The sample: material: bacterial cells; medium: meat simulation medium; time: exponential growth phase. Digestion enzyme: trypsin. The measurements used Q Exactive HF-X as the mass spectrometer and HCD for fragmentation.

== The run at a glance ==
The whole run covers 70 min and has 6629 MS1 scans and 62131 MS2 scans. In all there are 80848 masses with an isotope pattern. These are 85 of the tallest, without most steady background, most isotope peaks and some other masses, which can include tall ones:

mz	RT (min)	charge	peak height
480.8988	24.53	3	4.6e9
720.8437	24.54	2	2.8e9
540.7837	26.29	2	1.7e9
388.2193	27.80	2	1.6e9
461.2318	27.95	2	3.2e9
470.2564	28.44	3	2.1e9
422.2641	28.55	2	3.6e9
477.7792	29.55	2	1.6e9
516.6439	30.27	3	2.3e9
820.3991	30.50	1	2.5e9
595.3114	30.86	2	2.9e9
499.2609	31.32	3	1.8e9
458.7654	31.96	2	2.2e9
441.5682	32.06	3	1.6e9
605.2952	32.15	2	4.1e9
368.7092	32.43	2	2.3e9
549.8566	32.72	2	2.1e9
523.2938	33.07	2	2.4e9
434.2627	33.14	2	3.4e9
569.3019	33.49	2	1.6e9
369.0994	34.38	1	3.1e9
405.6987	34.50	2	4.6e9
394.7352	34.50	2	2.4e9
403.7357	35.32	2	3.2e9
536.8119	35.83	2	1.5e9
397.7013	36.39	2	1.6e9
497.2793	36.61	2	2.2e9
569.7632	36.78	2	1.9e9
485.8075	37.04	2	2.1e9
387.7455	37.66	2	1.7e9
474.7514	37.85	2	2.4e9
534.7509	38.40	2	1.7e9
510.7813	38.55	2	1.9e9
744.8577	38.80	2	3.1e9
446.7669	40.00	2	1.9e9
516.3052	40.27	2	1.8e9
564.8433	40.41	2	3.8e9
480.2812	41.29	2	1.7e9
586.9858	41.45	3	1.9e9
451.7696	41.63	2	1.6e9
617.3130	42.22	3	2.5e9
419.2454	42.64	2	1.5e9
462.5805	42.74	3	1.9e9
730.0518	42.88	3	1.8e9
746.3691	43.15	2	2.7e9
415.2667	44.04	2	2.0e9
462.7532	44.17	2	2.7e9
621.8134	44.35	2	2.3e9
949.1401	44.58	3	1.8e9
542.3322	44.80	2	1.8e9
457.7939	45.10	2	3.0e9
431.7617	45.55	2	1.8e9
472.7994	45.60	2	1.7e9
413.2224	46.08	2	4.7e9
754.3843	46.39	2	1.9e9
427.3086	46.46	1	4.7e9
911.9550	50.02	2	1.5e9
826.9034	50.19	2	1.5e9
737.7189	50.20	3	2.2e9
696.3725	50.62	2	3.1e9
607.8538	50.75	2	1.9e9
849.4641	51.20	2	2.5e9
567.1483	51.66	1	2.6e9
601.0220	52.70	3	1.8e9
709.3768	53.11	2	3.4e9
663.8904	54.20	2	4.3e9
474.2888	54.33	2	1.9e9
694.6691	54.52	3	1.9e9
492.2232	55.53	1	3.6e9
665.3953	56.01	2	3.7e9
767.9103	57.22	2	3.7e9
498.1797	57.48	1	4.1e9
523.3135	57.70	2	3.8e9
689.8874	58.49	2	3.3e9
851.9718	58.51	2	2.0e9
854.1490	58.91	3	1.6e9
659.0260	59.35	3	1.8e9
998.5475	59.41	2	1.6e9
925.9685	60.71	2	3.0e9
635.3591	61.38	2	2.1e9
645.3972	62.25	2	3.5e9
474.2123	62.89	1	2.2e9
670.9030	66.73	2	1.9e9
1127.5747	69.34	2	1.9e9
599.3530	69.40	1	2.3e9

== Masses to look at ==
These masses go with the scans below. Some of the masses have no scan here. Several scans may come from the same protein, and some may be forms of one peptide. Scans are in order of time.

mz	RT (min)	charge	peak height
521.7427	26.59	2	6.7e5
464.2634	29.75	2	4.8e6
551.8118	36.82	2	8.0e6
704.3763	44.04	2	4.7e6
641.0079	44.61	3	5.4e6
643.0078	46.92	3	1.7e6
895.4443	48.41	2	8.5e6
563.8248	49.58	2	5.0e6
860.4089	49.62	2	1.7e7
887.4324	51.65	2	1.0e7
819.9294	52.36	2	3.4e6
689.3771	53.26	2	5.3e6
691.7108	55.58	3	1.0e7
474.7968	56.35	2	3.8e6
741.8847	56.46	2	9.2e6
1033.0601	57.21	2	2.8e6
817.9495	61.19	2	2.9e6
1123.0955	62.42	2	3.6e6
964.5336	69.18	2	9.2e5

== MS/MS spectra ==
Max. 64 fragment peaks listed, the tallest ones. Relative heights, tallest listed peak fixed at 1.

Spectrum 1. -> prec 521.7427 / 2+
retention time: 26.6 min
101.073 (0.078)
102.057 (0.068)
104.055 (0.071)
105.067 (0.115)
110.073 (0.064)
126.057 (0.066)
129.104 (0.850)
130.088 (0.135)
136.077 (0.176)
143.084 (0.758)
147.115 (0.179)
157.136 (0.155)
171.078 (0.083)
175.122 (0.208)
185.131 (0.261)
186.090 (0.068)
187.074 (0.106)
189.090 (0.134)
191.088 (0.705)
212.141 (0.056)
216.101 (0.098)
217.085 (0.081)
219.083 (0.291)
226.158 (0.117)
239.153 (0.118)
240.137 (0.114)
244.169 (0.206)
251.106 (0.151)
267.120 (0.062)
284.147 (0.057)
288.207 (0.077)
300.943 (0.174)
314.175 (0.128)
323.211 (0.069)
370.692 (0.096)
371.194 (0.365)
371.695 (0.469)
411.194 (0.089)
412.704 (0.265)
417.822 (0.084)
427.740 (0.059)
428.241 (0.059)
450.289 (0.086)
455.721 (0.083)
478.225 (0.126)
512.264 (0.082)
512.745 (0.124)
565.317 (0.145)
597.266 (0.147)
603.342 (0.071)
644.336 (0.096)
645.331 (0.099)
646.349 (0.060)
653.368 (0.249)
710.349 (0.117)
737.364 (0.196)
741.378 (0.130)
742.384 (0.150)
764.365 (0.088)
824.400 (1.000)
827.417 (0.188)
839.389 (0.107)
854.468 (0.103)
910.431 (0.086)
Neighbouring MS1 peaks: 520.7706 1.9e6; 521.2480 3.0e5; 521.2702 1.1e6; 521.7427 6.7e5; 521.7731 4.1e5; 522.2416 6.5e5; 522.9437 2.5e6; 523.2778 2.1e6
Candidate: SMSGDDFKR
Reliability: 0.99
Ions assigned:
101.073 (0.078) <?>
102.057 (0.068) <?>
104.055 (0.071) <imm(M)>
105.067 (0.115) <?>
110.073 (0.064) <?>
126.057 (0.066) <?>
129.104 (0.850) <?>
130.088 (0.135) <?>
136.077 (0.176) <?>
143.084 (0.758) <?>
147.115 (0.179) <?>
157.136 (0.155) <?>
171.078 (0.083) <?>
175.122 (0.208) <y_1>
185.131 (0.261) <?>
186.090 (0.068) <?>
187.074 (0.106) <?>
189.090 (0.134) <?>
191.088 (0.705) <a_2>
212.141 (0.056) <?>
216.101 (0.098) <?>
217.085 (0.081) <?>
219.083 (0.291) <b_2>
226.158 (0.117) <?>
239.153 (0.118) <?>
240.137 (0.114) <?>
244.169 (0.206) <?>
251.106 (0.151) <?>
267.120 (0.062) <?>
284.147 (0.057) <?>
288.207 (0.077) <?>
300.943 (0.174) <?>
314.175 (0.128) <?>
323.211 (0.069) <?>
370.692 (0.096) <?>
371.194 (0.365) <?>
371.695 (0.469) <?>
411.194 (0.089) <?>
412.704 (0.265) <y_7(2+)>
417.822 (0.084) <?>
427.740 (0.059) <?>
428.241 (0.059) <?>
450.289 (0.086) <y_3>
455.721 (0.083) <?>
478.225 (0.126) <y_8(2+)>
512.264 (0.082) <?>
512.745 (0.124) <?>
565.317 (0.145) <y_4>
597.266 (0.147) <?>
603.342 (0.071) <?>
644.336 (0.096) <?>
645.331 (0.099) <?>
646.349 (0.060) <?>
653.368 (0.249) <?>
710.349 (0.117) <?>
737.364 (0.196) <y_6>
741.378 (0.130) <?>
742.384 (0.150) <?>
764.365 (0.088) <?>
824.400 (1.000) <y_7>
827.417 (0.188) <?>
839.389 (0.107) <?>
854.468 (0.103) <?>
910.431 (0.086) <?>

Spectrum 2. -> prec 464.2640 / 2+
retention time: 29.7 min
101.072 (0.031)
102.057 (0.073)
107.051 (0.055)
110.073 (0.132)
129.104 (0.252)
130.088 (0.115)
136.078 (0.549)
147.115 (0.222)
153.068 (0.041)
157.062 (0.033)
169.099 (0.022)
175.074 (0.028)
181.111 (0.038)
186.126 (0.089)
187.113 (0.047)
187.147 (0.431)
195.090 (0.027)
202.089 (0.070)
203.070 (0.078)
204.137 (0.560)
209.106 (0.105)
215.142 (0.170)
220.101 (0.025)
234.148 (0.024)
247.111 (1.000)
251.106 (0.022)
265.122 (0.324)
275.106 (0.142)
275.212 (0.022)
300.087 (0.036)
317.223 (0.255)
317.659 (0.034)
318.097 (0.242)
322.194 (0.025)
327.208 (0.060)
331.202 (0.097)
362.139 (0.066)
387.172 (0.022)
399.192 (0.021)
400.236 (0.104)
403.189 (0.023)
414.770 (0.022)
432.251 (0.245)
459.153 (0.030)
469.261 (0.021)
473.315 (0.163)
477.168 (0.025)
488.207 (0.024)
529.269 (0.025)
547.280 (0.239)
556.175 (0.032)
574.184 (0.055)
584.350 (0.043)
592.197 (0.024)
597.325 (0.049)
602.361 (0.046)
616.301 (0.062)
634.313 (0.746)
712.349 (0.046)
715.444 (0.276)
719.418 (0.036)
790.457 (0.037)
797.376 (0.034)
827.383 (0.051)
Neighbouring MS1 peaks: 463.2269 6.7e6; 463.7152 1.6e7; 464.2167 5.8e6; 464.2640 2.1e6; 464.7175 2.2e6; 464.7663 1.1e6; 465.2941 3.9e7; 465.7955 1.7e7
Candidate: HAIFQPSK
Reliability: 0.90
Ions assigned:
101.072 (0.031) <imm(Q)>
102.057 (0.073) <?>
107.051 (0.055) <?>
110.073 (0.132) <imm(H)>
129.104 (0.252) <y_1-18>
130.088 (0.115) <y_1-17>
136.078 (0.549) <?>
147.115 (0.222) <y_1>
153.068 (0.041) <?>
157.062 (0.033) <?>
169.099 (0.022) <?>
175.074 (0.028) <?>
181.111 (0.038) <a_2>
186.126 (0.089) <?>
187.113 (0.047) <?>
187.147 (0.431) <?>
195.090 (0.027) <?>
202.089 (0.070) <?>
203.070 (0.078) <?>
204.137 (0.560) <?>
209.106 (0.105) <b_2>
215.142 (0.170) <?>
220.101 (0.025) <?>
234.148 (0.024) <y_2>
247.111 (1.000) <?>
251.106 (0.022) <?>
265.122 (0.324) <?>
275.106 (0.142) <?>
275.212 (0.022) <?>
300.087 (0.036) <?>
317.223 (0.255) <?>
317.659 (0.034) <?>
318.097 (0.242) <?>
322.194 (0.025) <b_3>
327.208 (0.060) <?>
331.202 (0.097) <y_3>
362.139 (0.066) <?>
387.172 (0.022) <?>
399.192 (0.021) <?>
400.236 (0.104) <?>
403.189 (0.023) <?>
414.770 (0.022) <?>
432.251 (0.245) <?>
459.153 (0.030) <?>
469.261 (0.021) <b_4>
473.315 (0.163) <?>
477.168 (0.025) <?>
488.207 (0.024) <?>
529.269 (0.025) <?>
547.280 (0.239) <?>
556.175 (0.032) <?>
574.184 (0.055) <?>
584.350 (0.043) <?>
592.197 (0.024) <?>
597.325 (0.049) <b_5>
602.361 (0.046) <?>
616.301 (0.062) <?>
634.313 (0.746) <?>
712.349 (0.046) <?>
715.444 (0.276) <?>
719.418 (0.036) <y_6>
790.457 (0.037) <y_7>
797.376 (0.034) <?>
827.383 (0.051) <?>

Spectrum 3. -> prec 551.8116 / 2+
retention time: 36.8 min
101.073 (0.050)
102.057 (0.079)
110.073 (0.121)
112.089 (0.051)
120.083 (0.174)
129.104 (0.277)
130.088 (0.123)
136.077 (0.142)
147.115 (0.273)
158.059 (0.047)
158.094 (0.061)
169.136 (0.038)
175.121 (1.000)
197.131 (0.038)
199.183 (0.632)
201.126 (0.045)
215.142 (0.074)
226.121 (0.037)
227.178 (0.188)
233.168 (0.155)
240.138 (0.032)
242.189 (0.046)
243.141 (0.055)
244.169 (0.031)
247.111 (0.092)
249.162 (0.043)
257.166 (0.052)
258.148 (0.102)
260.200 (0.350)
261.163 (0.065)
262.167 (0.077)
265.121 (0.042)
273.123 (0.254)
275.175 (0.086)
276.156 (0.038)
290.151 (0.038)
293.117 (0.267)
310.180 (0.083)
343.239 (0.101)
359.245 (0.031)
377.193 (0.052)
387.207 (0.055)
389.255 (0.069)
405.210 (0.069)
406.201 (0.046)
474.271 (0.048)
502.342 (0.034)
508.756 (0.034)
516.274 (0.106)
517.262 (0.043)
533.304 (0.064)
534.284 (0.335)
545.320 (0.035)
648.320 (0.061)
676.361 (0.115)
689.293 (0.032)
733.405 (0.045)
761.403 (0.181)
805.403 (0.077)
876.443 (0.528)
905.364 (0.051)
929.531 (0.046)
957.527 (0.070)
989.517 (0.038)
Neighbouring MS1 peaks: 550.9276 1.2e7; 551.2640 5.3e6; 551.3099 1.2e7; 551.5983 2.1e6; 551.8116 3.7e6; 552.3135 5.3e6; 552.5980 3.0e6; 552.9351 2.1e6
Candidate: LIAEGTIEEK
Reliability: 0.99
Ions assigned:
101.073 (0.050) <?>
102.057 (0.079) <imm(E)>
110.073 (0.121) <?>
112.089 (0.051) <?>
120.083 (0.174) <?>
129.104 (0.277) <y_1-18>
130.088 (0.123) <y_1-17>
136.077 (0.142) <?>
147.115 (0.273) <y_1>
158.059 (0.047) <?>
158.094 (0.061) <?>
169.136 (0.038) <?>
175.121 (1.000) <?>
197.131 (0.038) <?>
199.183 (0.632) <a_2>
201.126 (0.045) <?>
215.142 (0.074) <?>
226.121 (0.037) <?>
227.178 (0.188) <b_2>
233.168 (0.155) <?>
240.138 (0.032) <?>
242.189 (0.046) <?>
243.141 (0.055) <?>
244.169 (0.031) <?>
247.111 (0.092) <?>
249.162 (0.043) <?>
257.166 (0.052) <?>
258.148 (0.102) <y_2-18>
260.200 (0.350) <?>
261.163 (0.065) <?>
262.167 (0.077) <?>
265.121 (0.042) <?>
273.123 (0.254) <?>
275.175 (0.086) <?>
276.156 (0.038) <y_2>
290.151 (0.038) <?>
293.117 (0.267) <?>
310.180 (0.083) <?>
343.239 (0.101) <?>
359.245 (0.031) <?>
377.193 (0.052) <?>
387.207 (0.055) <?>
389.255 (0.069) <?>
405.210 (0.069) <?>
406.201 (0.046) <?>
474.271 (0.048) <?>
502.342 (0.034) <?>
508.756 (0.034) <?>
516.274 (0.106) <?>
517.262 (0.043) <?>
533.304 (0.064) <?>
534.284 (0.335) <?>
545.320 (0.035) <?>
648.320 (0.061) <?>
676.361 (0.115) <y_6>
689.293 (0.032) <?>
733.405 (0.045) <?>
761.403 (0.181) <?>
805.403 (0.077) <y_7>
876.443 (0.528) <y_8>
905.364 (0.051) <?>
929.531 (0.046) <?>
957.527 (0.070) <?>
989.517 (0.038) <y_9>

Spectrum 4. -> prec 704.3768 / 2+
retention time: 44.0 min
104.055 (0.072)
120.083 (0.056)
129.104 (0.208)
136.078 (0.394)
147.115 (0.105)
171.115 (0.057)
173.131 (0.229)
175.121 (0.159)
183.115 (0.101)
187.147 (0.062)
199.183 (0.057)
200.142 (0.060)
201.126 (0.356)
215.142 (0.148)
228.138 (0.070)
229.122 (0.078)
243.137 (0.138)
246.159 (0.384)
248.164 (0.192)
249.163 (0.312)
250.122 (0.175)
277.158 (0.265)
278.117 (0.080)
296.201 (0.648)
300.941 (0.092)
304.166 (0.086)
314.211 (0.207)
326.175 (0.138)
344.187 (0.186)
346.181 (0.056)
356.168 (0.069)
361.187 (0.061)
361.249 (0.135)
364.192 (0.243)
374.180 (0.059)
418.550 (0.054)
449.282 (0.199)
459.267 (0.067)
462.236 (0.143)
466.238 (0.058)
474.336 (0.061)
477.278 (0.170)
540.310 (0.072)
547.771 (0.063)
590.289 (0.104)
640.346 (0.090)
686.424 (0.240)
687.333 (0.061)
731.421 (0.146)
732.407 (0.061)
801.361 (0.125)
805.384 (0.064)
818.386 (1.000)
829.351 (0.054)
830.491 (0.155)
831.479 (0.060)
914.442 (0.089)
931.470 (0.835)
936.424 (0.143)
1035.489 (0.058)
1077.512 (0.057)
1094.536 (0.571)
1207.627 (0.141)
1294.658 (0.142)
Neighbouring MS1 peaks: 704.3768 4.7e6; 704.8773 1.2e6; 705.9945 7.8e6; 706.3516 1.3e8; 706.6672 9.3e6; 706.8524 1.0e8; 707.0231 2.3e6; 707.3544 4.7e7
Candidate: ISLYINNQTDAR
Reliability: 0.99
Ions assigned:
104.055 (0.072) <?>
120.083 (0.056) <?>
129.104 (0.208) <?>
136.078 (0.394) <imm(Y)>
147.115 (0.105) <?>
171.115 (0.057) <?>
173.131 (0.229) <a_2>
175.121 (0.159) <y_1>
183.115 (0.101) <b_2-18>
187.147 (0.062) <?>
199.183 (0.057) <?>
200.142 (0.060) <int IN-28>
201.126 (0.356) <b_2>
215.142 (0.148) <?>
228.138 (0.070) <int IN>
229.122 (0.078) <?>
243.137 (0.138) <?>
246.159 (0.384) <y_2>
248.164 (0.192) <?>
249.163 (0.312) <int LY-28>
250.122 (0.175) <?>
277.158 (0.265) <int LY>
278.117 (0.080) <?>
296.201 (0.648) <b_3-18>
300.941 (0.092) <?>
304.166 (0.086) <?>
314.211 (0.207) <b_3>
326.175 (0.138) <?>
344.187 (0.186) <?>
346.181 (0.056) <int SLY-18>
356.168 (0.069) <?>
361.187 (0.061) <y_3>
361.249 (0.135) <?>
364.192 (0.243) <int SLY>
374.180 (0.059) <?>
418.550 (0.054) <?>
449.282 (0.199) <a_4>
459.267 (0.067) <b_4-18>
462.236 (0.143) <y_4>
466.238 (0.058) <y_8(2+)>
474.336 (0.061) <?>
477.278 (0.170) <b_4>
540.310 (0.072) <?>
547.771 (0.063) <y_9(2+)>
590.289 (0.104) <?>
640.346 (0.090) <?>
686.424 (0.240) <?>
687.333 (0.061) <?>
731.421 (0.146) <?>
732.407 (0.061) <?>
801.361 (0.125) <y_7-17>
805.384 (0.064) <?>
818.386 (1.000) <y_7>
829.351 (0.054) <?>
830.491 (0.155) <?>
831.479 (0.060) <?>
914.442 (0.089) <y_8-17>
931.470 (0.835) <y_8>
936.424 (0.143) <?>
1035.489 (0.058) <?>
1077.512 (0.057) <y_9-17>
1094.536 (0.571) <y_9>
1207.627 (0.141) <y_10>
1294.658 (0.142) <y_11>

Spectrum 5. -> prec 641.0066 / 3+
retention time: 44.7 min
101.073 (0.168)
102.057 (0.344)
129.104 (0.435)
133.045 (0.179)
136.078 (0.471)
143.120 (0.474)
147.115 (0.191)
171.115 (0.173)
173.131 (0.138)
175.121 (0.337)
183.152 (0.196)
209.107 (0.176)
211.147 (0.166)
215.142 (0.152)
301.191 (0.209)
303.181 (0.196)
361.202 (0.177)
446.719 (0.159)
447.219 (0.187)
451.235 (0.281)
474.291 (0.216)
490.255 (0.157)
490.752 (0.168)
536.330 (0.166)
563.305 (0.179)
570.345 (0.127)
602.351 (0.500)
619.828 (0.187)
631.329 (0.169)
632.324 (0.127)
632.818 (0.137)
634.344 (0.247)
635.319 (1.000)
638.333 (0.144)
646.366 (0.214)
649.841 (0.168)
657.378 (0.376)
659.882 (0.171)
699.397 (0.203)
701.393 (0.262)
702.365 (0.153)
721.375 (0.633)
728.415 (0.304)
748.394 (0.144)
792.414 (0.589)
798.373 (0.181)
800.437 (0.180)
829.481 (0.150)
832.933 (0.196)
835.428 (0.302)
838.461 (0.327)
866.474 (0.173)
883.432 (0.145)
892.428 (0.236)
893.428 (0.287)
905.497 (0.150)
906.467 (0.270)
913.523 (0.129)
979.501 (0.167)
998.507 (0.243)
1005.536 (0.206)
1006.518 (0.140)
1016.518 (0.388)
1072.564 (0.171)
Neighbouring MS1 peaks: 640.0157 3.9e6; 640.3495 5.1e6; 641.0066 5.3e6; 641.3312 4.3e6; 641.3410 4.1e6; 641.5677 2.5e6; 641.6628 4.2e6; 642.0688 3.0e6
Candidate: LTHLAYSTEIASAM(ox)LQR
Reliability: 0.99
Ions assigned:
101.073 (0.168) <imm(Q)>
102.057 (0.344) <imm(E)>
129.104 (0.435) <?>
133.045 (0.179) <?>
136.078 (0.471) <imm(Y)>
143.120 (0.474) <?>
147.115 (0.191) <?>
171.115 (0.173) <?>
173.131 (0.138) <?>
175.121 (0.337) <y_1>
183.152 (0.196) <?>
209.107 (0.176) <?>
211.147 (0.166) <?>
215.142 (0.152) <b_2>
301.191 (0.209) <?>
303.181 (0.196) <y_2>
361.202 (0.177) <?>
446.719 (0.159) <?>
447.219 (0.187) <?>
451.235 (0.281) <?>
474.291 (0.216) <?>
490.255 (0.157) <?>
490.752 (0.168) <?>
536.330 (0.166) <b_5>
563.305 (0.179) <y_4>
570.345 (0.127) <y_5-64>
602.351 (0.500) <?>
619.828 (0.187) <?>
631.329 (0.169) <?>
632.324 (0.127) <?>
632.818 (0.137) <?>
634.344 (0.247) <y_5>
635.319 (1.000) <?>
638.333 (0.144) <?>
646.366 (0.214) <?>
649.841 (0.168) <?>
657.378 (0.376) <y_6-64>
659.882 (0.171) <?>
699.397 (0.203) <b_6>
701.393 (0.262) <?>
702.365 (0.153) <?>
721.375 (0.633) <y_6>
728.415 (0.304) <y_7-64>
748.394 (0.144) <?>
792.414 (0.589) <y_7>
798.373 (0.181) <?>
800.437 (0.180) <?>
829.481 (0.150) <?>
832.933 (0.196) <?>
835.428 (0.302) <?>
838.461 (0.327) <?>
866.474 (0.173) <?>
883.432 (0.145) <?>
892.428 (0.236) <?>
893.428 (0.287) <?>
905.497 (0.150) <y_8>
906.467 (0.270) <?>
913.523 (0.129) <?>
979.501 (0.167) <?>
998.507 (0.243) <b_9-18>
1005.536 (0.206) <?>
1006.518 (0.140) <?>
1016.518 (0.388) <b_9>
1072.564 (0.171) <?>
Likely also present: HAEIPTNEILVATNNPGK/3 at m/z 640.02, with y_1 147.115, b_2 209.107, y_3 301.191, b_4 451.235, y_8 800.437, b_8 892.428, y_9 913.523

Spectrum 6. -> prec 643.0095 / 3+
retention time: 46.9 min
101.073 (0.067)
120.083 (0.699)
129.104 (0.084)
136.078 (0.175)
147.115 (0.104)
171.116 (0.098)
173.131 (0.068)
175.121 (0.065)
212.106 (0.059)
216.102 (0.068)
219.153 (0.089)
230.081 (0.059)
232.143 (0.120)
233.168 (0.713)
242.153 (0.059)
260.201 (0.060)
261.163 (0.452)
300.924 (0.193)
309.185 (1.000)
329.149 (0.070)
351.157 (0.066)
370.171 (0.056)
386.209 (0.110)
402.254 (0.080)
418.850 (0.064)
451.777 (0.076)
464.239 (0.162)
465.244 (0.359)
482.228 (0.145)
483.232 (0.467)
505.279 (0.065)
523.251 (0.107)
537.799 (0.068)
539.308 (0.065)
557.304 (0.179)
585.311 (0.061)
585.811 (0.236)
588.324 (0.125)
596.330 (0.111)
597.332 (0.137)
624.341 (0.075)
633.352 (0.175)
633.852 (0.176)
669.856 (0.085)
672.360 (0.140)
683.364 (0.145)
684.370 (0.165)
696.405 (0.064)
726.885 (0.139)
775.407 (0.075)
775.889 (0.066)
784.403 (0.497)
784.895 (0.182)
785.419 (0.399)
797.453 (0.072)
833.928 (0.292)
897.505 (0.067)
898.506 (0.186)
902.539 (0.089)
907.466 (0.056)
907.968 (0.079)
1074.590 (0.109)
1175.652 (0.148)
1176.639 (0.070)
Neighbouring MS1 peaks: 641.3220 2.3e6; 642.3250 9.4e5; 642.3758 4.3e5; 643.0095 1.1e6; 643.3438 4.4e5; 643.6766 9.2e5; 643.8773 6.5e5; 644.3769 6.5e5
Candidate: LFVDNYTGDSGKLEQLK
Reliability: 0.99
Ions assigned:
101.073 (0.067) <imm(Q)>
120.083 (0.699) <imm(F)>
129.104 (0.084) <y_1-18>
136.078 (0.175) <imm(Y)>
147.115 (0.104) <y_1>
171.116 (0.098) <?>
173.131 (0.068) <?>
175.121 (0.065) <?>
212.106 (0.059) <?>
216.102 (0.068) <?>
219.153 (0.089) <?>
230.081 (0.059) <?>
232.143 (0.120) <?>
233.168 (0.713) <a_2>
242.153 (0.059) <?>
260.201 (0.060) <y_2>
261.163 (0.452) <b_2>
300.924 (0.193) <?>
309.185 (1.000) <?>
329.149 (0.070) <int VDN>
351.157 (0.066) <?>
370.171 (0.056) <?>
386.209 (0.110) <?>
402.254 (0.080) <?>
418.850 (0.064) <?>
451.777 (0.076) <y_8(2+)>
464.239 (0.162) <?>
465.244 (0.359) <?>
482.228 (0.145) <?>
483.232 (0.467) <?>
505.279 (0.065) <?>
523.251 (0.107) <?>
537.799 (0.068) <y_10(2+)>
539.308 (0.065) <?>
557.304 (0.179) <?>
585.311 (0.061) <?>
585.811 (0.236) <?>
588.324 (0.125) <y_11(2+)>
596.330 (0.111) <?>
597.332 (0.137) <?>
624.341 (0.075) <?>
633.352 (0.175) <?>
633.852 (0.176) <?>
669.856 (0.085) <y_12(2+)>
672.360 (0.140) <?>
683.364 (0.145) <?>
684.370 (0.165) <?>
696.405 (0.064) <?>
726.885 (0.139) <y_13(2+)>
775.407 (0.075) <?>
775.889 (0.066) <?>
784.403 (0.497) <?>
784.895 (0.182) <?>
785.419 (0.399) <?>
797.453 (0.072) <?>
833.928 (0.292) <y_15(2+)>
897.505 (0.067) <?>
898.506 (0.186) <?>
902.539 (0.089) <y_8>
907.466 (0.056) <y_16(2+)>
907.968 (0.079) <y_16(2+) isotope>
1074.590 (0.109) <y_10>
1175.652 (0.148) <y_11>
1176.639 (0.070) <?>

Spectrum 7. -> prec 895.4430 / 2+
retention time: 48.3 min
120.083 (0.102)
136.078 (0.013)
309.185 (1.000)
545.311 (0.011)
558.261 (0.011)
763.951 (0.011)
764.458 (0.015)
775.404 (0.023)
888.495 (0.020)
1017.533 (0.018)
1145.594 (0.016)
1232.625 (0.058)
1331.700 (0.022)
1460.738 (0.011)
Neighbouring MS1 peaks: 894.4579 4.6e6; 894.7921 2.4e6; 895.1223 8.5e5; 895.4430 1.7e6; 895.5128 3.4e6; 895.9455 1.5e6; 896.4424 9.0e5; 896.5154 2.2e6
Candidate: GNSAEVSQELTEELQR
Reliability: 0.90
Ions assigned:
120.083 (0.102) <?>
136.078 (0.013) <?>
309.185 (1.000) <?>
545.311 (0.011) <y_4>
558.261 (0.011) <b_6>
763.951 (0.011) <?>
764.458 (0.015) <?>
775.404 (0.023) <y_6>
888.495 (0.020) <y_7>
1017.533 (0.018) <y_8>
1145.594 (0.016) <y_9>
1232.625 (0.058) <y_10>
1331.700 (0.022) <y_11>
1460.738 (0.011) <y_12>

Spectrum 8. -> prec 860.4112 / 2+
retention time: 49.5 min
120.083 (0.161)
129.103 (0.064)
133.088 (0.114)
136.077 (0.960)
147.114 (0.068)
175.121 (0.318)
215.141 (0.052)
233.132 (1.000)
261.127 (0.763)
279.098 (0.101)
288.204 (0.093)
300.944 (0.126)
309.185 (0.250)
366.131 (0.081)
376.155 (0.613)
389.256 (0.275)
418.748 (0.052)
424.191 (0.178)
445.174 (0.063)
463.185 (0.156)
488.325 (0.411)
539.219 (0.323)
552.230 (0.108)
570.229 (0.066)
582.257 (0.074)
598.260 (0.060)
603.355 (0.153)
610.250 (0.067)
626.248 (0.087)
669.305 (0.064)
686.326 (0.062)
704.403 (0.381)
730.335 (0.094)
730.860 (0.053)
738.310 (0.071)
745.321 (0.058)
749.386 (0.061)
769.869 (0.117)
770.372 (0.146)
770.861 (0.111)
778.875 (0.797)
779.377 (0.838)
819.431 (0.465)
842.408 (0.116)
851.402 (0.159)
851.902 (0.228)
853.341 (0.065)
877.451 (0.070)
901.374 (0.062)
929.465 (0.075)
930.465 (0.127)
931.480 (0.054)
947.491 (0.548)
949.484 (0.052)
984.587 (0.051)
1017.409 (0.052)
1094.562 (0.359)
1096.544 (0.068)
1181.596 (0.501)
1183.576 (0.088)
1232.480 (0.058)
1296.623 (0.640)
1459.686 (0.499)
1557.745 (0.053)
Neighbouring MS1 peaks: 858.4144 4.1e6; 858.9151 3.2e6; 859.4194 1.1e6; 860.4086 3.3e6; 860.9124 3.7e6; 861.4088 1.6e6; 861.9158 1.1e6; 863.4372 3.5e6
Candidate: YPYDSFQDTDVTLR
Reliability: 0.99
Ions assigned:
120.083 (0.161) <imm(F)>
129.103 (0.064) <?>
133.088 (0.114) <?>
136.077 (0.960) <imm(Y)>
147.114 (0.068) <?>
175.121 (0.318) <y_1>
215.141 (0.052) <int TL>
233.132 (1.000) <a_2>
261.127 (0.763) <b_2>
279.098 (0.101) <?>
288.204 (0.093) <y_2>
300.944 (0.126) <?>
309.185 (0.250) <?>
366.131 (0.081) <int YDS>
376.155 (0.613) <int PYD>
389.256 (0.275) <y_3>
418.748 (0.052) <?>
424.191 (0.178) <b_3>
445.174 (0.063) <?>
463.185 (0.156) <int PYDS>
488.325 (0.411) <y_4>
539.219 (0.323) <b_4>
552.230 (0.108) <?>
570.229 (0.066) <?>
582.257 (0.074) <?>
598.260 (0.060) <a_5>
603.355 (0.153) <y_5>
610.250 (0.067) <?>
626.248 (0.087) <b_5>
669.305 (0.064) <?>
686.326 (0.062) <?>
704.403 (0.381) <y_6>
730.335 (0.094) <?>
730.860 (0.053) <?>
738.310 (0.071) <?>
745.321 (0.058) <?>
749.386 (0.061) <?>
769.869 (0.117) <y_13-18(2+)>
770.372 (0.146) <y_13-18(2+) isotope>
770.861 (0.111) <?>
778.875 (0.797) <y_13(2+)>
779.377 (0.838) <y_13(2+) isotope>
819.431 (0.465) <y_7>
842.408 (0.116) <?>
851.402 (0.159) <precursor-18(2+)>
851.902 (0.228) <precursor-17(2+)>
853.341 (0.065) <?>
877.451 (0.070) <?>
901.374 (0.062) <?>
929.465 (0.075) <?>
930.465 (0.127) <y_8-17>
931.480 (0.054) <?>
947.491 (0.548) <y_8>
949.484 (0.052) <?>
984.587 (0.051) <?>
1017.409 (0.052) <?>
1094.562 (0.359) <y_9>
1096.544 (0.068) <?>
1181.596 (0.501) <y_10>
1183.576 (0.088) <?>
1232.480 (0.058) <b_10>
1296.623 (0.640) <y_11>
1459.686 (0.499) <y_12>
1557.745 (0.053) <?>

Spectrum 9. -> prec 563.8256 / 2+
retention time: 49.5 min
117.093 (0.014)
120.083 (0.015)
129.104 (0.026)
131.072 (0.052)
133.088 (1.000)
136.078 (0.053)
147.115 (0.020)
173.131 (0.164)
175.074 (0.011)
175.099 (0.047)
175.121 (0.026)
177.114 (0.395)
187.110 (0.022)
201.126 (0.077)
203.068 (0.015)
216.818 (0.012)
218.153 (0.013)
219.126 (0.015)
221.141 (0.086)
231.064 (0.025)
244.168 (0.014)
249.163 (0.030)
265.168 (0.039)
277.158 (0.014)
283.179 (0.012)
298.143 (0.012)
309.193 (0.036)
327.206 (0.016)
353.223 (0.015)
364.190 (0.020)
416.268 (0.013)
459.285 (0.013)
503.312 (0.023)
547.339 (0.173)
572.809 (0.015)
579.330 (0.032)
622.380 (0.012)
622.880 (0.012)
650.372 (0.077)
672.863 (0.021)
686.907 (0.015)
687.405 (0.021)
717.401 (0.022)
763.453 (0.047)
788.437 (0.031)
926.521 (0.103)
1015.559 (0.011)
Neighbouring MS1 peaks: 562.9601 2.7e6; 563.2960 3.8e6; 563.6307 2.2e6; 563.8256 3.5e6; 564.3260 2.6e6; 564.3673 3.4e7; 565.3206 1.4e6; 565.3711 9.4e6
Candidate: TVYLAYLQR
Reliability: 0.99
Ions assigned:
117.093 (0.014) <?>
120.083 (0.015) <?>
129.104 (0.026) <?>
131.072 (0.052) <?>
133.088 (1.000) <?>
136.078 (0.053) <imm(Y)>
147.115 (0.020) <?>
173.131 (0.164) <a_2>
175.074 (0.011) <?>
175.099 (0.047) <?>
175.121 (0.026) <y_1>
177.114 (0.395) <?>
187.110 (0.022) <?>
201.126 (0.077) <b_2>
203.068 (0.015) <?>
216.818 (0.012) <?>
218.153 (0.013) <?>
219.126 (0.015) <?>
221.141 (0.086) <?>
231.064 (0.025) <?>
244.168 (0.014) <?>
249.163 (0.030) <?>
265.168 (0.039) <?>
277.158 (0.014) <?>
283.179 (0.012) <?>
298.143 (0.012) <?>
309.193 (0.036) <?>
327.206 (0.016) <?>
353.223 (0.015) <?>
364.190 (0.020) <b_3>
416.268 (0.013) <y_3>
459.285 (0.013) <?>
503.312 (0.023) <?>
547.339 (0.173) <?>
572.809 (0.015) <?>
579.330 (0.032) <y_4>
622.380 (0.012) <?>
622.880 (0.012) <?>
650.372 (0.077) <y_5>
672.863 (0.021) <?>
686.907 (0.015) <?>
687.405 (0.021) <?>
717.401 (0.022) <?>
763.453 (0.047) <y_6>
788.437 (0.031) <?>
926.521 (0.103) <y_7>
1015.559 (0.011) <?>

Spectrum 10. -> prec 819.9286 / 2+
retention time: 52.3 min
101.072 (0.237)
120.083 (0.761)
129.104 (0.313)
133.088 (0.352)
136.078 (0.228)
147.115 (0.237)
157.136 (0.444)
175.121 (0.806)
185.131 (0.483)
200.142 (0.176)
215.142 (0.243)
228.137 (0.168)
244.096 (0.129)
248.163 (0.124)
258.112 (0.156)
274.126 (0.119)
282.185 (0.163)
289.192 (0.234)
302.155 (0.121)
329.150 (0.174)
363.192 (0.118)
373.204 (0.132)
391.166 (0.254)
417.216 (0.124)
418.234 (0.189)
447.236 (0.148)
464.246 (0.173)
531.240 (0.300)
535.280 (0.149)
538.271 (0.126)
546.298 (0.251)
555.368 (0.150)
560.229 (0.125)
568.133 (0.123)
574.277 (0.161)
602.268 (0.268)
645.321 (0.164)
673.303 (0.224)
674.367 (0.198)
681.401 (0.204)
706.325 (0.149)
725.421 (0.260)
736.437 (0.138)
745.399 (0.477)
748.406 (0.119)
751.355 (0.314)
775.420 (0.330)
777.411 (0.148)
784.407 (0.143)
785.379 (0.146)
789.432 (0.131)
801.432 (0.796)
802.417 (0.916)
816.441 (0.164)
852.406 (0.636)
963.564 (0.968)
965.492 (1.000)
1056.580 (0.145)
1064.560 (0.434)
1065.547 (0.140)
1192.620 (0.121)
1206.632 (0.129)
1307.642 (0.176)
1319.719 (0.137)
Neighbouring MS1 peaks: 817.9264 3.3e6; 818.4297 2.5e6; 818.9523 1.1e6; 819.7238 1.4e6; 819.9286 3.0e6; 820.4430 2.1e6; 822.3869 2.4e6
Candidate: ALFDQVITSEATDTK
Reliability: 0.99
Ions assigned:
101.072 (0.237) <imm(Q)>
120.083 (0.761) <imm(F)>
129.104 (0.313) <y_1-18>
133.088 (0.352) <?>
136.078 (0.228) <?>
147.115 (0.237) <y_1>
157.136 (0.444) <a_2>
175.121 (0.806) <?>
185.131 (0.483) <b_2>
200.142 (0.176) <?>
215.142 (0.243) <?>
228.137 (0.168) <?>
244.096 (0.129) <?>
248.163 (0.124) <y_2>
258.112 (0.156) <?>
274.126 (0.119) <?>
282.185 (0.163) <?>
289.192 (0.234) <?>
302.155 (0.121) <?>
329.150 (0.174) <?>
363.192 (0.118) <y_3>
373.204 (0.132) <?>
391.166 (0.254) <int FDQ>
417.216 (0.124) <?>
418.234 (0.189) <?>
447.236 (0.148) <?>
464.246 (0.173) <y_4>
531.240 (0.300) <?>
535.280 (0.149) <y_5>
538.271 (0.126) <?>
546.298 (0.251) <?>
555.368 (0.150) <?>
560.229 (0.125) <?>
568.133 (0.123) <?>
574.277 (0.161) <?>
602.268 (0.268) <?>
645.321 (0.164) <y_12-18(2+)>
673.303 (0.224) <?>
674.367 (0.198) <?>
681.401 (0.204) <?>
706.325 (0.149) <?>
725.421 (0.260) <?>
736.437 (0.138) <?>
745.399 (0.477) <?>
748.406 (0.119) <?>
751.355 (0.314) <y_7>
775.420 (0.330) <?>
777.411 (0.148) <?>
784.407 (0.143) <y_14(2+)>
785.379 (0.146) <?>
789.432 (0.131) <?>
801.432 (0.796) <?>
802.417 (0.916) <?>
816.441 (0.164) <?>
852.406 (0.636) <y_8>
963.564 (0.968) <?>
965.492 (1.000) <y_9>
1056.580 (0.145) <?>
1064.560 (0.434) <y_10>
1065.547 (0.140) <?>
1192.620 (0.121) <y_11>
1206.632 (0.129) <?>
1307.642 (0.176) <y_12>
1319.719 (0.137) <?>

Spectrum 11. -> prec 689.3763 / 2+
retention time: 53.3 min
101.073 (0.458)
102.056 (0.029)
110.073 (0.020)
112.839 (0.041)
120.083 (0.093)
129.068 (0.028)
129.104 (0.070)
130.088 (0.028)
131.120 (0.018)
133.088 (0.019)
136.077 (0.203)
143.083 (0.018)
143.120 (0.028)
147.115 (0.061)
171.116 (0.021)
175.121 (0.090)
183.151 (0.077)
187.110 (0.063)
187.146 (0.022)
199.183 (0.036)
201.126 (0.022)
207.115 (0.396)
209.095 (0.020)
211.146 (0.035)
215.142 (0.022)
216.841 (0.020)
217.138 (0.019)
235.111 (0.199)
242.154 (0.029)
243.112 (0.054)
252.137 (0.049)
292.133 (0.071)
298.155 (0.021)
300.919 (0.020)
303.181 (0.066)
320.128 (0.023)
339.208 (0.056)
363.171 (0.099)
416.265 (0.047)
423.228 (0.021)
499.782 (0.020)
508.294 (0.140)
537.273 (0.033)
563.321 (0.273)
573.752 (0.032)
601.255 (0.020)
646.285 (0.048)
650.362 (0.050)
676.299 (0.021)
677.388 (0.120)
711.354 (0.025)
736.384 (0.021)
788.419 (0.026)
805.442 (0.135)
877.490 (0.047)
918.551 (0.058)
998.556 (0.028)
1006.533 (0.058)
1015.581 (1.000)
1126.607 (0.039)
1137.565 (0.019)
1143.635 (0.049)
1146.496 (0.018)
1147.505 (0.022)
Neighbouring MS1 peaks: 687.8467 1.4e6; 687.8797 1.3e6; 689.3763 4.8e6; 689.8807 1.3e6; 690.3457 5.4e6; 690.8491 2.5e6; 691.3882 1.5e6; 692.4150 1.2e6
Candidate: AYQPLQNFLQR
Reliability: 0.99
Ions assigned:
101.073 (0.458) <imm(Q)>
102.056 (0.029) <?>
110.073 (0.020) <?>
112.839 (0.041) <?>
120.083 (0.093) <imm(F)>
129.068 (0.028) <?>
129.104 (0.070) <?>
130.088 (0.028) <?>
131.120 (0.018) <?>
133.088 (0.019) <?>
136.077 (0.203) <imm(Y)>
143.083 (0.018) <?>
143.120 (0.028) <?>
147.115 (0.061) <?>
171.116 (0.021) <?>
175.121 (0.090) <y_1>
183.151 (0.077) <int PL-28>
187.110 (0.063) <?>
187.146 (0.022) <?>
199.183 (0.036) <?>
201.126 (0.022) <?>
207.115 (0.396) <a_2>
209.095 (0.020) <?>
211.146 (0.035) <int PL>
215.142 (0.022) <?>
216.841 (0.020) <?>
217.138 (0.019) <?>
235.111 (0.199) <b_2>
242.154 (0.029) <int LQ>
243.112 (0.054) <?>
252.137 (0.049) <?>
292.133 (0.071) <int YQ>
298.155 (0.021) <?>
300.919 (0.020) <?>
303.181 (0.066) <y_2>
320.128 (0.023) <?>
339.208 (0.056) <int QPL>
363.171 (0.099) <b_3>
416.265 (0.047) <y_3>
423.228 (0.021) <?>
499.782 (0.020) <y_8-17(2+)>
508.294 (0.140) <y_8(2+)>
537.273 (0.033) <?>
563.321 (0.273) <?>
573.752 (0.032) <?>
601.255 (0.020) <?>
646.285 (0.048) <?>
650.362 (0.050) <?>
676.299 (0.021) <?>
677.388 (0.120) <y_5>
711.354 (0.025) <?>
736.384 (0.021) <?>
788.419 (0.026) <y_6-17>
805.442 (0.135) <y_6>
877.490 (0.047) <?>
918.551 (0.058) <?>
998.556 (0.028) <y_8-17>
1006.533 (0.058) <?>
1015.581 (1.000) <y_8>
1126.607 (0.039) <y_9-17>
1137.565 (0.019) <?>
1143.635 (0.049) <y_9>
1146.496 (0.018) <?>
1147.505 (0.022) <?>
Likely also present: GANMENILNFEK/2 at m/z 690.35, with b_2 129.068, y_1 147.115, b_3 243.112, y_3 423.228, y_4 537.273, y_5 650.362, y_7 877.490, y_8 1006.533

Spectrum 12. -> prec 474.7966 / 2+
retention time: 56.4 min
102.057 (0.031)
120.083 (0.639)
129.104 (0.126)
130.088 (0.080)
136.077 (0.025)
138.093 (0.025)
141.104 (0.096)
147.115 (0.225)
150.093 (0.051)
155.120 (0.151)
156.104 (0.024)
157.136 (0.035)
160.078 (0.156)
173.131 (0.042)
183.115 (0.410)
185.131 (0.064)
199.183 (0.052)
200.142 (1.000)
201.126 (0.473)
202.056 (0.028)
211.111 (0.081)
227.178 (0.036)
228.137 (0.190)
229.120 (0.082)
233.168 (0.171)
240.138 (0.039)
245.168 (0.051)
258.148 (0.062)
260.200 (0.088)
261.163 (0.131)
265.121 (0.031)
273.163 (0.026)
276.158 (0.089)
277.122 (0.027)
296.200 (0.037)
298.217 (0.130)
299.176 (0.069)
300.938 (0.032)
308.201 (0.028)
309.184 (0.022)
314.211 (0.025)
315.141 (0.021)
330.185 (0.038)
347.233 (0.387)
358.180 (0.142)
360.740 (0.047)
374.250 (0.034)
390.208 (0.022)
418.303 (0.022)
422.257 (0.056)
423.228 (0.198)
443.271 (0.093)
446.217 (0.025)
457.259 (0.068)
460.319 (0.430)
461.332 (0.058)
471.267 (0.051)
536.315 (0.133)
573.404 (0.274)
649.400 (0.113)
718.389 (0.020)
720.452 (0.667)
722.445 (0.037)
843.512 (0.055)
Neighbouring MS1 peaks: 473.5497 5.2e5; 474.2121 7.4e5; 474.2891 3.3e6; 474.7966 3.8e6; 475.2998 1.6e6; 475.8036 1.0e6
Candidate: EVFLISLK
Reliability: 0.99
Ions assigned:
102.057 (0.031) <a_1>
120.083 (0.639) <imm(F)>
129.104 (0.126) <y_1-18>
130.088 (0.080) <y_1-17>
136.077 (0.025) <?>
138.093 (0.025) <?>
141.104 (0.096) <?>
147.115 (0.225) <y_1>
150.093 (0.051) <?>
155.120 (0.151) <?>
156.104 (0.024) <?>
157.136 (0.035) <?>
160.078 (0.156) <?>
173.131 (0.042) <?>
183.115 (0.410) <?>
185.131 (0.064) <?>
199.183 (0.052) <int LI-28>
200.142 (1.000) <?>
201.126 (0.473) <a_2>
202.056 (0.028) <?>
211.111 (0.081) <b_2-18>
227.178 (0.036) <int LI>
228.137 (0.190) <?>
229.120 (0.082) <b_2>
233.168 (0.171) <int FL-28>
240.138 (0.039) <?>
245.168 (0.051) <?>
258.148 (0.062) <?>
260.200 (0.088) <y_2>
261.163 (0.131) <int FL>
265.121 (0.031) <?>
273.163 (0.026) <?>
276.158 (0.089) <?>
277.122 (0.027) <?>
296.200 (0.037) <int LIS-18>
298.217 (0.130) <?>
299.176 (0.069) <?>
300.938 (0.032) <?>
308.201 (0.028) <?>
309.184 (0.022) <?>
314.211 (0.025) <int LIS>
315.141 (0.021) <?>
330.185 (0.038) <?>
347.233 (0.387) <y_3>
358.180 (0.142) <b_3-18>
360.740 (0.047) <y_6(2+)>
374.250 (0.034) <int FLI>
390.208 (0.022) <?>
418.303 (0.022) <?>
422.257 (0.056) <?>
423.228 (0.198) <?>
443.271 (0.093) <?>
446.217 (0.025) <?>
457.259 (0.068) <?>
460.319 (0.430) <y_4>
461.332 (0.058) <?>
471.267 (0.051) <b_4-18>
536.315 (0.133) <?>
573.404 (0.274) <y_5>
649.400 (0.113) <?>
718.389 (0.020) <?>
720.452 (0.667) <?>
722.445 (0.037) <?>
843.512 (0.055) <?>
Likely also present: NIALLFEK/2 at m/z 474.29, with b_2 228.137, y_2 276.158, b_3 299.176, y_3 423.228, y_4 536.315, y_5 649.400

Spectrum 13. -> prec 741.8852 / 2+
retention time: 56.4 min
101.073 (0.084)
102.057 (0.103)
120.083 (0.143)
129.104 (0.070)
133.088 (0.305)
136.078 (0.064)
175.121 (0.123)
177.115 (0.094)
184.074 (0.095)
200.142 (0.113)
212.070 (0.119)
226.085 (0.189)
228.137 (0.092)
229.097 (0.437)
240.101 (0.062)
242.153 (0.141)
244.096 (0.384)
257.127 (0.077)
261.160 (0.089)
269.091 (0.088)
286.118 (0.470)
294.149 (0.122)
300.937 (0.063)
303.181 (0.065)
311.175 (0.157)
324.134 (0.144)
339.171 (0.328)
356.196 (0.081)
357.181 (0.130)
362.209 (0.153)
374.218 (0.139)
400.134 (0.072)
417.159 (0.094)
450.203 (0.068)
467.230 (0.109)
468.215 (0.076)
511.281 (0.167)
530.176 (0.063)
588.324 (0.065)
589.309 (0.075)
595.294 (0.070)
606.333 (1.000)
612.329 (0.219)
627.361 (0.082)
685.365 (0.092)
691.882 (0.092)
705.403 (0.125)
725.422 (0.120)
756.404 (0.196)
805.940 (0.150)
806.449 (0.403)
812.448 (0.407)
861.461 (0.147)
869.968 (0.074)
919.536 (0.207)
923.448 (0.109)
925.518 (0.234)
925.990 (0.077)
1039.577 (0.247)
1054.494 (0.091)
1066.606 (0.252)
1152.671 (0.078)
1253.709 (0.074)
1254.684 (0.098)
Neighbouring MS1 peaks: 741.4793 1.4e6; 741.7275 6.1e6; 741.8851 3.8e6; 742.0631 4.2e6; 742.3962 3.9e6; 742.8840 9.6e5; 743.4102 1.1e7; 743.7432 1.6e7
Candidate: NNGMFITVPFTNK
Reliability: 0.99
Ions assigned:
101.073 (0.084) <?>
102.057 (0.103) <?>
120.083 (0.143) <imm(F)>
129.104 (0.070) <y_1-18>
133.088 (0.305) <?>
136.078 (0.064) <?>
175.121 (0.123) <?>
177.115 (0.094) <?>
184.074 (0.095) <?>
200.142 (0.113) <?>
212.070 (0.119) <b_2-17>
226.085 (0.189) <?>
228.137 (0.092) <?>
229.097 (0.437) <b_2>
240.101 (0.062) <?>
242.153 (0.141) <?>
244.096 (0.384) <?>
257.127 (0.077) <?>
261.160 (0.089) <y_2>
269.091 (0.088) <b_3-17>
286.118 (0.470) <b_3>
294.149 (0.122) <?>
300.937 (0.063) <?>
303.181 (0.065) <?>
311.175 (0.157) <?>
324.134 (0.144) <?>
339.171 (0.328) <?>
356.196 (0.081) <?>
357.181 (0.130) <?>
362.209 (0.153) <y_3>
374.218 (0.139) <?>
400.134 (0.072) <b_4-17>
417.159 (0.094) <b_4>
450.203 (0.068) <?>
467.230 (0.109) <?>
468.215 (0.076) <?>
511.281 (0.167) <?>
530.176 (0.063) <?>
588.324 (0.065) <y_5-18>
589.309 (0.075) <y_5-17>
595.294 (0.070) <?>
606.333 (1.000) <y_5>
612.329 (0.219) <?>
627.361 (0.082) <?>
685.365 (0.092) <?>
691.882 (0.092) <?>
705.403 (0.125) <y_6>
725.422 (0.120) <?>
756.404 (0.196) <?>
805.940 (0.150) <?>
806.449 (0.403) <y_7>
812.448 (0.407) <?>
861.461 (0.147) <?>
869.968 (0.074) <?>
919.536 (0.207) <y_8>
923.448 (0.109) <?>
925.518 (0.234) <?>
925.990 (0.077) <?>
1039.577 (0.247) <?>
1054.494 (0.091) <?>
1066.606 (0.252) <y_9>
1152.671 (0.078) <?>
1253.709 (0.074) <?>
1254.684 (0.098) <y_11>
Likely also present: ENLQQVEETLNLSLTHAQR/3 at m/z 741.73, with y_1 175.121, b_2 244.096, y_2 303.181, b_3 357.181, y_3 374.218, y_4 511.281, y_5 612.329, y_7 812.448, y_9 1039.577, y_10 1152.671, y_11 1253.709

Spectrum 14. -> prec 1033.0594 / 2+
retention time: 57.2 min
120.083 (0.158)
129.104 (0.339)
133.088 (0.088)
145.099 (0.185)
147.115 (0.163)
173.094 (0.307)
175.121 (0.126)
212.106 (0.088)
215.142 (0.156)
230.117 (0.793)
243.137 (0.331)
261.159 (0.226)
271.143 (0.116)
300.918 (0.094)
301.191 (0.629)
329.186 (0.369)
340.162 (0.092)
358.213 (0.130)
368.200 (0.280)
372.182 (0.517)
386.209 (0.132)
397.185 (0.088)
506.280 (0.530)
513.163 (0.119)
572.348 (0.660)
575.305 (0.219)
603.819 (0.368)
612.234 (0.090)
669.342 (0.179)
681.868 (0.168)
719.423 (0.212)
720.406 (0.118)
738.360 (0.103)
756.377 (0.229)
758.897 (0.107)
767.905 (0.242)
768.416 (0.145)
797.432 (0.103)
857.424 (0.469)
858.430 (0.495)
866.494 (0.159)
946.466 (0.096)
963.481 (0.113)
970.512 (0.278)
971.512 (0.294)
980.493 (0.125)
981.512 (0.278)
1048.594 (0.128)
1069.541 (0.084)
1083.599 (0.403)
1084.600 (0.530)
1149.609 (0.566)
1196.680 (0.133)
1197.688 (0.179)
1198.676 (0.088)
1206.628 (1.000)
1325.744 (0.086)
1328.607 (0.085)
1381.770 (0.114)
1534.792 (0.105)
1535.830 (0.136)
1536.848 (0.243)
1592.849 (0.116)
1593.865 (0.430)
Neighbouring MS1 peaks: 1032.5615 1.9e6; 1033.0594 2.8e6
Candidate: IEEVGPNQILITSYPSFR isolated at M+2
Reliability: 0.65
Close rivals: IEEVGPN(deam)QILITSYPSFR isolated at M+1 (0.15); IEEVGPNQ(deam)ILITSYPSFR isolated at M+1 (0.15)
Ions assigned, assuming the first:
120.083 (0.158) <imm(F)>
129.104 (0.339) <?>
133.088 (0.088) <?>
145.099 (0.185) <?>
147.115 (0.163) <?>
173.094 (0.307) <?>
175.121 (0.126) <y_1>
212.106 (0.088) <?>
215.142 (0.156) <a_2>
230.117 (0.793) <?>
243.137 (0.331) <b_2>
261.159 (0.226) <?>
271.143 (0.116) <?>
300.918 (0.094) <?>
301.191 (0.629) <?>
329.186 (0.369) <?>
340.162 (0.092) <?>
358.213 (0.130) <?>
368.200 (0.280) <int VGPN>
372.182 (0.517) <b_3>
386.209 (0.132) <?>
397.185 (0.088) <int GPNQ>
506.280 (0.530) <y_4>
513.163 (0.119) <?>
572.348 (0.660) <?>
575.305 (0.219) <?>
603.819 (0.368) <?>
612.234 (0.090) <?>
669.342 (0.179) <y_5>
681.868 (0.168) <?>
719.423 (0.212) <?>
720.406 (0.118) <?>
738.360 (0.103) <y_6-18>
756.377 (0.229) <y_6>
758.897 (0.107) <?>
767.905 (0.242) <?>
768.416 (0.145) <y_13(2+)>
797.432 (0.103) <?>
857.424 (0.469) <y_7>
858.430 (0.495) <y_7 isotope>
866.494 (0.159) <?>
946.466 (0.096) <?>
963.481 (0.113) <b_9-17>
970.512 (0.278) <y_8>
971.512 (0.294) <y_8 isotope>
980.493 (0.125) <?>
981.512 (0.278) <?>
1048.594 (0.128) <?>
1069.541 (0.084) <?>
1083.599 (0.403) <y_9>
1084.600 (0.530) <y_9 isotope>
1149.609 (0.566) <?>
1196.680 (0.133) <y_10>
1197.688 (0.179) <y_10 isotope>
1198.676 (0.088) <?>
1206.628 (1.000) <?>
1325.744 (0.086) <?>
1328.607 (0.085) <?>
1381.770 (0.114) <?>
1534.792 (0.105) <?>
1535.830 (0.136) <y_13>
1536.848 (0.243) <?>
1592.849 (0.116) <y_14>
1593.865 (0.430) <y_14 isotope>

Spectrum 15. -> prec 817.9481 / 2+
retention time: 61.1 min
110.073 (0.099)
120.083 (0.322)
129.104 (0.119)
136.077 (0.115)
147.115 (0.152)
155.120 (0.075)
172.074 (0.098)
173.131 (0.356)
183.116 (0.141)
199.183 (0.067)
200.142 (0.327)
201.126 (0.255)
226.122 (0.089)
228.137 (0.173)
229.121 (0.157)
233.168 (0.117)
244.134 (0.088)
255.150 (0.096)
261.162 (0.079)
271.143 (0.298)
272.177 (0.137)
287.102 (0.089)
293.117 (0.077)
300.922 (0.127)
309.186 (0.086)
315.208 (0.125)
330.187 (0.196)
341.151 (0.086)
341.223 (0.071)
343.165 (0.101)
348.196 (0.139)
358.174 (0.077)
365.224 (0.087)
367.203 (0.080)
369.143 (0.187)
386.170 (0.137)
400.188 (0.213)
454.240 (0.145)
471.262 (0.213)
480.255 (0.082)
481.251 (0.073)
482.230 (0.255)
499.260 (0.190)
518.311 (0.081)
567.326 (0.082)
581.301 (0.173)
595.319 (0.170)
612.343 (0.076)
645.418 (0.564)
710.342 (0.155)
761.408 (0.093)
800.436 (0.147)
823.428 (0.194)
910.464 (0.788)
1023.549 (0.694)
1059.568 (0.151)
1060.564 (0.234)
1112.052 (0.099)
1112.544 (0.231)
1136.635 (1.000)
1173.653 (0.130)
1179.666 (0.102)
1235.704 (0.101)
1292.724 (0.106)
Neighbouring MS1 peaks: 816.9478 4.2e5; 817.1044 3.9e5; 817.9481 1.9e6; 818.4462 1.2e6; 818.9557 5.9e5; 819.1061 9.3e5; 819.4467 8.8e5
Candidate: LDNGVLLSLETDAFK
Reliability: 0.99
Ions assigned:
110.073 (0.099) <?>
120.083 (0.322) <imm(F)>
129.104 (0.119) <y_1-18>
136.077 (0.115) <?>
147.115 (0.152) <y_1>
155.120 (0.075) <?>
172.074 (0.098) <int NG>
173.131 (0.356) <?>
183.116 (0.141) <?>
199.183 (0.067) <?>
200.142 (0.327) <?>
201.126 (0.255) <a_2>
226.122 (0.089) <?>
228.137 (0.173) <?>
229.121 (0.157) <b_2>
233.168 (0.117) <?>
244.134 (0.088) <?>
255.150 (0.096) <?>
261.162 (0.079) <?>
271.143 (0.298) <int NGV>
272.177 (0.137) <?>
287.102 (0.089) <int DNG>
293.117 (0.077) <?>
300.922 (0.127) <?>
309.186 (0.086) <?>
315.208 (0.125) <?>
330.187 (0.196) <?>
341.151 (0.086) <?>
341.223 (0.071) <?>
343.165 (0.101) <b_3>
348.196 (0.139) <y_3-17>
358.174 (0.077) <?>
365.224 (0.087) <y_3>
367.203 (0.080) <?>
369.143 (0.187) <?>
386.170 (0.137) <int DNGV>
400.188 (0.213) <b_4>
454.240 (0.145) <?>
471.262 (0.213) <a_5>
480.255 (0.082) <y_4>
481.251 (0.073) <b_5-18>
482.230 (0.255) <b_5-17>
499.260 (0.190) <b_5>
518.311 (0.081) <?>
567.326 (0.082) <?>
581.301 (0.173) <y_5>
595.319 (0.170) <b_6-17>
612.343 (0.076) <b_6>
645.418 (0.564) <?>
710.342 (0.155) <y_6>
761.408 (0.093) <y_14(2+)>
800.436 (0.147) <?>
823.428 (0.194) <y_7>
910.464 (0.788) <y_8>
1023.549 (0.694) <y_9>
1059.568 (0.151) <?>
1060.564 (0.234) <?>
1112.052 (0.099) <?>
1112.544 (0.231) <?>
1136.635 (1.000) <y_10>
1173.653 (0.130) <?>
1179.666 (0.102) <?>
1235.704 (0.101) <y_11>
1292.724 (0.106) <y_12>

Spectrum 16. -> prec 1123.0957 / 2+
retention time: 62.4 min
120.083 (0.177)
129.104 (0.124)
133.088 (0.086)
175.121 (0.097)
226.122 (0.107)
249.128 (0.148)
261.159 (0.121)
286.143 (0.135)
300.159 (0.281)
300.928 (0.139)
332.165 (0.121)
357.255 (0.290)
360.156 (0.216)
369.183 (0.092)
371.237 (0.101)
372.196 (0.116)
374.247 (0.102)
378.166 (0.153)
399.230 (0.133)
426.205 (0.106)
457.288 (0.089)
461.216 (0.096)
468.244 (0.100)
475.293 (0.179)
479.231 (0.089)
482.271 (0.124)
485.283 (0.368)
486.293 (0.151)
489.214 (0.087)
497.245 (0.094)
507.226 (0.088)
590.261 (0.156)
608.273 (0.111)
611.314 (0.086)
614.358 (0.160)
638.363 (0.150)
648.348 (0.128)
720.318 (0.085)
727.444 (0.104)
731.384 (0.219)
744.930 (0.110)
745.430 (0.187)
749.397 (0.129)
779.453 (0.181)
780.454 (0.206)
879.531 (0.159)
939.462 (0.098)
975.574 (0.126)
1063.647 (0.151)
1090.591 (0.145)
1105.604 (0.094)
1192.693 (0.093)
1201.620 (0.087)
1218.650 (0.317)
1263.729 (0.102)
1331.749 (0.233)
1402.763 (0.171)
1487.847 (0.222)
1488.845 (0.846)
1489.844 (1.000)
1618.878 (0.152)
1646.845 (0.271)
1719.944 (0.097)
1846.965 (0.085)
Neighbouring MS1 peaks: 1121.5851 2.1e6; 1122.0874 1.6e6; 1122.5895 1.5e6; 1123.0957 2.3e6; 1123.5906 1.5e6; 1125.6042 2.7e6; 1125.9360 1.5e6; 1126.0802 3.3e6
Candidate: IGEVSIDEAIQDTFIQEPLK
Reliability: 0.99
Ions assigned:
120.083 (0.177) <imm(F)>
129.104 (0.124) <y_1-18>
133.088 (0.086) <?>
175.121 (0.097) <?>
226.122 (0.107) <?>
249.128 (0.148) <?>
261.159 (0.121) <?>
286.143 (0.135) <int GEV>
300.159 (0.281) <b_3>
300.928 (0.139) <?>
332.165 (0.121) <?>
357.255 (0.290) <y_3>
360.156 (0.216) <?>
369.183 (0.092) <?>
371.237 (0.101) <?>
372.196 (0.116) <?>
374.247 (0.102) <?>
378.166 (0.153) <?>
399.230 (0.133) <b_4>
426.205 (0.106) <?>
457.288 (0.089) <?>
461.216 (0.096) <?>
468.244 (0.100) <?>
475.293 (0.179) <?>
479.231 (0.089) <?>
482.271 (0.124) <?>
485.283 (0.368) <?>
486.293 (0.151) <y_4>
489.214 (0.087) <?>
497.245 (0.094) <?>
507.226 (0.088) <?>
590.261 (0.156) <?>
608.273 (0.111) <?>
611.314 (0.086) <?>
614.358 (0.160) <y_5>
638.363 (0.150) <?>
648.348 (0.128) <?>
720.318 (0.085) <?>
727.444 (0.104) <y_6>
731.384 (0.219) <?>
744.930 (0.110) <?>
745.430 (0.187) <?>
749.397 (0.129) <?>
779.453 (0.181) <?>
780.454 (0.206) <?>
879.531 (0.159) <?>
939.462 (0.098) <?>
975.574 (0.126) <?>
1063.647 (0.151) <?>
1090.591 (0.145) <y_9>
1105.604 (0.094) <?>
1192.693 (0.093) <?>
1201.620 (0.087) <y_10-17>
1218.650 (0.317) <y_10>
1263.729 (0.102) <?>
1331.749 (0.233) <?>
1402.763 (0.171) <y_12>
1487.847 (0.222) <?>
1488.845 (0.846) <?>
1489.844 (1.000) <?>
1618.878 (0.152) <?>
1646.845 (0.271) <y_14>
1719.944 (0.097) <?>
1846.965 (0.085) <y_16>

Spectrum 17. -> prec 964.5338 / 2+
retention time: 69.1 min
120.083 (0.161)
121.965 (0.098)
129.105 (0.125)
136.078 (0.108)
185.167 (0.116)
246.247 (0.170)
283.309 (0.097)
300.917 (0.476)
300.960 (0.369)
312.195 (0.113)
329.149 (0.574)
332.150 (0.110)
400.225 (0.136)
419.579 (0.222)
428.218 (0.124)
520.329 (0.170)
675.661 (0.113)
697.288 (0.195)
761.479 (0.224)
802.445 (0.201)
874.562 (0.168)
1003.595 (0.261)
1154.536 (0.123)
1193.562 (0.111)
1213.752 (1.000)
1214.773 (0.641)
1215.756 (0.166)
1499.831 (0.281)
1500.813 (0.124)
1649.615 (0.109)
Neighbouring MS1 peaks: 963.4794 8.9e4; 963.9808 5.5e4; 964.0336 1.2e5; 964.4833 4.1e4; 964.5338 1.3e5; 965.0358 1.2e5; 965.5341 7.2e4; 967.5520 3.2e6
Candidate: VNDVDGNPIEIAAVVVFR isolated at M+1
Reliability: 0.90
Ions assigned:
120.083 (0.161) <imm(F)>
121.965 (0.098) <?>
129.105 (0.125) <?>
136.078 (0.108) <?>
185.167 (0.116) <?>
246.247 (0.170) <?>
283.309 (0.097) <?>
300.917 (0.476) <?>
300.960 (0.369) <?>
312.195 (0.113) <?>
329.149 (0.574) <b_3>
332.150 (0.110) <?>
400.225 (0.136) <a_4>
419.579 (0.222) <?>
428.218 (0.124) <b_4>
520.329 (0.170) <y_4>
675.661 (0.113) <?>
697.288 (0.195) <b_7-17>
761.479 (0.224) <y_7>
802.445 (0.201) <?>
874.562 (0.168) <y_8>
1003.595 (0.261) <y_9>
1154.536 (0.123) <?>
1193.562 (0.111) <?>
1213.752 (1.000) <y_11>
1214.773 (0.641) <?>
1215.756 (0.166) <?>
1499.831 (0.281) <y_14>
1500.813 (0.124) <?>
1649.615 (0.109) <?>

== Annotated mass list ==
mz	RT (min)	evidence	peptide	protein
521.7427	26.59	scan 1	SMSGDDFKR	SNF2 helicase associated domain-containing protein (A0AAW9JRB4)
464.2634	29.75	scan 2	HAIFQPSK	SNF2 helicase associated domain-containing protein (A0AAW9JRB4)
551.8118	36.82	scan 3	LIAEGTIEEK	SNF2 helicase associated domain-containing protein (A0AAW9JRB4)
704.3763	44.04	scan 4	ISLYINNQTDAR	SNF2 helicase associated domain-containing protein (A0AAW9JRB4)
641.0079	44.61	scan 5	LTHLAYSTEIASAM(ox)LQR	SPFH domain-containing protein (A0AAW9K509)
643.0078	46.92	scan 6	LFVDNYTGDSGKLEQLK	SNF2 helicase associated domain-containing protein (A0AAW9JRB4)
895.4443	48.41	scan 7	GNSAEVSQELTEELQR	SPFH domain-containing protein (A0AAW9K509)
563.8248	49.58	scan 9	TVYLAYLQR	SNF2 helicase associated domain-containing protein (A0AAW9JRB4)
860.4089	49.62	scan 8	YPYDSFQDTDVTLR	SPFH domain-containing protein (A0AAW9K509)
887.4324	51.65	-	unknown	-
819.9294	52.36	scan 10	ALFDQVITSEATDTK	SNF2 helicase associated domain-containing protein (A0AAW9JRB4)
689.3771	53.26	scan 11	AYQPLQNFLQR	SNF2 helicase associated domain-containing protein (A0AAW9JRB4)
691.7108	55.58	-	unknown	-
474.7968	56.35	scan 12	EVFLISLK	SNF2 helicase associated domain-containing protein (A0AAW9JRB4)
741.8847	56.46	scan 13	NNGMFITVPFTNK	SPFH domain-containing protein (A0AAW9K509)
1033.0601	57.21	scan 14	IEEVGPNQILITSYPSFR isolated at M+2 (uncertain)	SNF2 helicase associated domain-containing protein (A0AAW9JRB4)
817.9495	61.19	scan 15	LDNGVLLSLETDAFK	SNF2 helicase associated domain-containing protein (A0AAW9JRB4)
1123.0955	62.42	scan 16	IGEVSIDEAIQDTFIQEPLK	SNF2 helicase associated domain-containing protein (A0AAW9JRB4)
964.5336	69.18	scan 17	VNDVDGNPIEIAAVVVFR isolated at M+1	SPFH domain-containing protein (A0AAW9K509)

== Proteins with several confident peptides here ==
- Scans 1, 2, 3, 4, 6, 9, 10, 11, 12, 14, 15 and 16: 12 peptides of SNF2 helicase associated domain-containing protein (RAK27_05720, A0AAW9JRB4). These scans cover residues 290-301, 312-319, 324-334, 361-380, 533-547, 711-728, 848-856, 863-871, 892-908, 970-977, 1024-1033 and 1043-1057 of its 1075 residues.
- Scans 5, 7, 8, 13 and 17: 5 peptides of SPFH domain-containing protein (RAK27_01820, A0AAW9K509). These scans cover residues 85-97, 114-131, 164-193 and 207-223 of its 291 residues.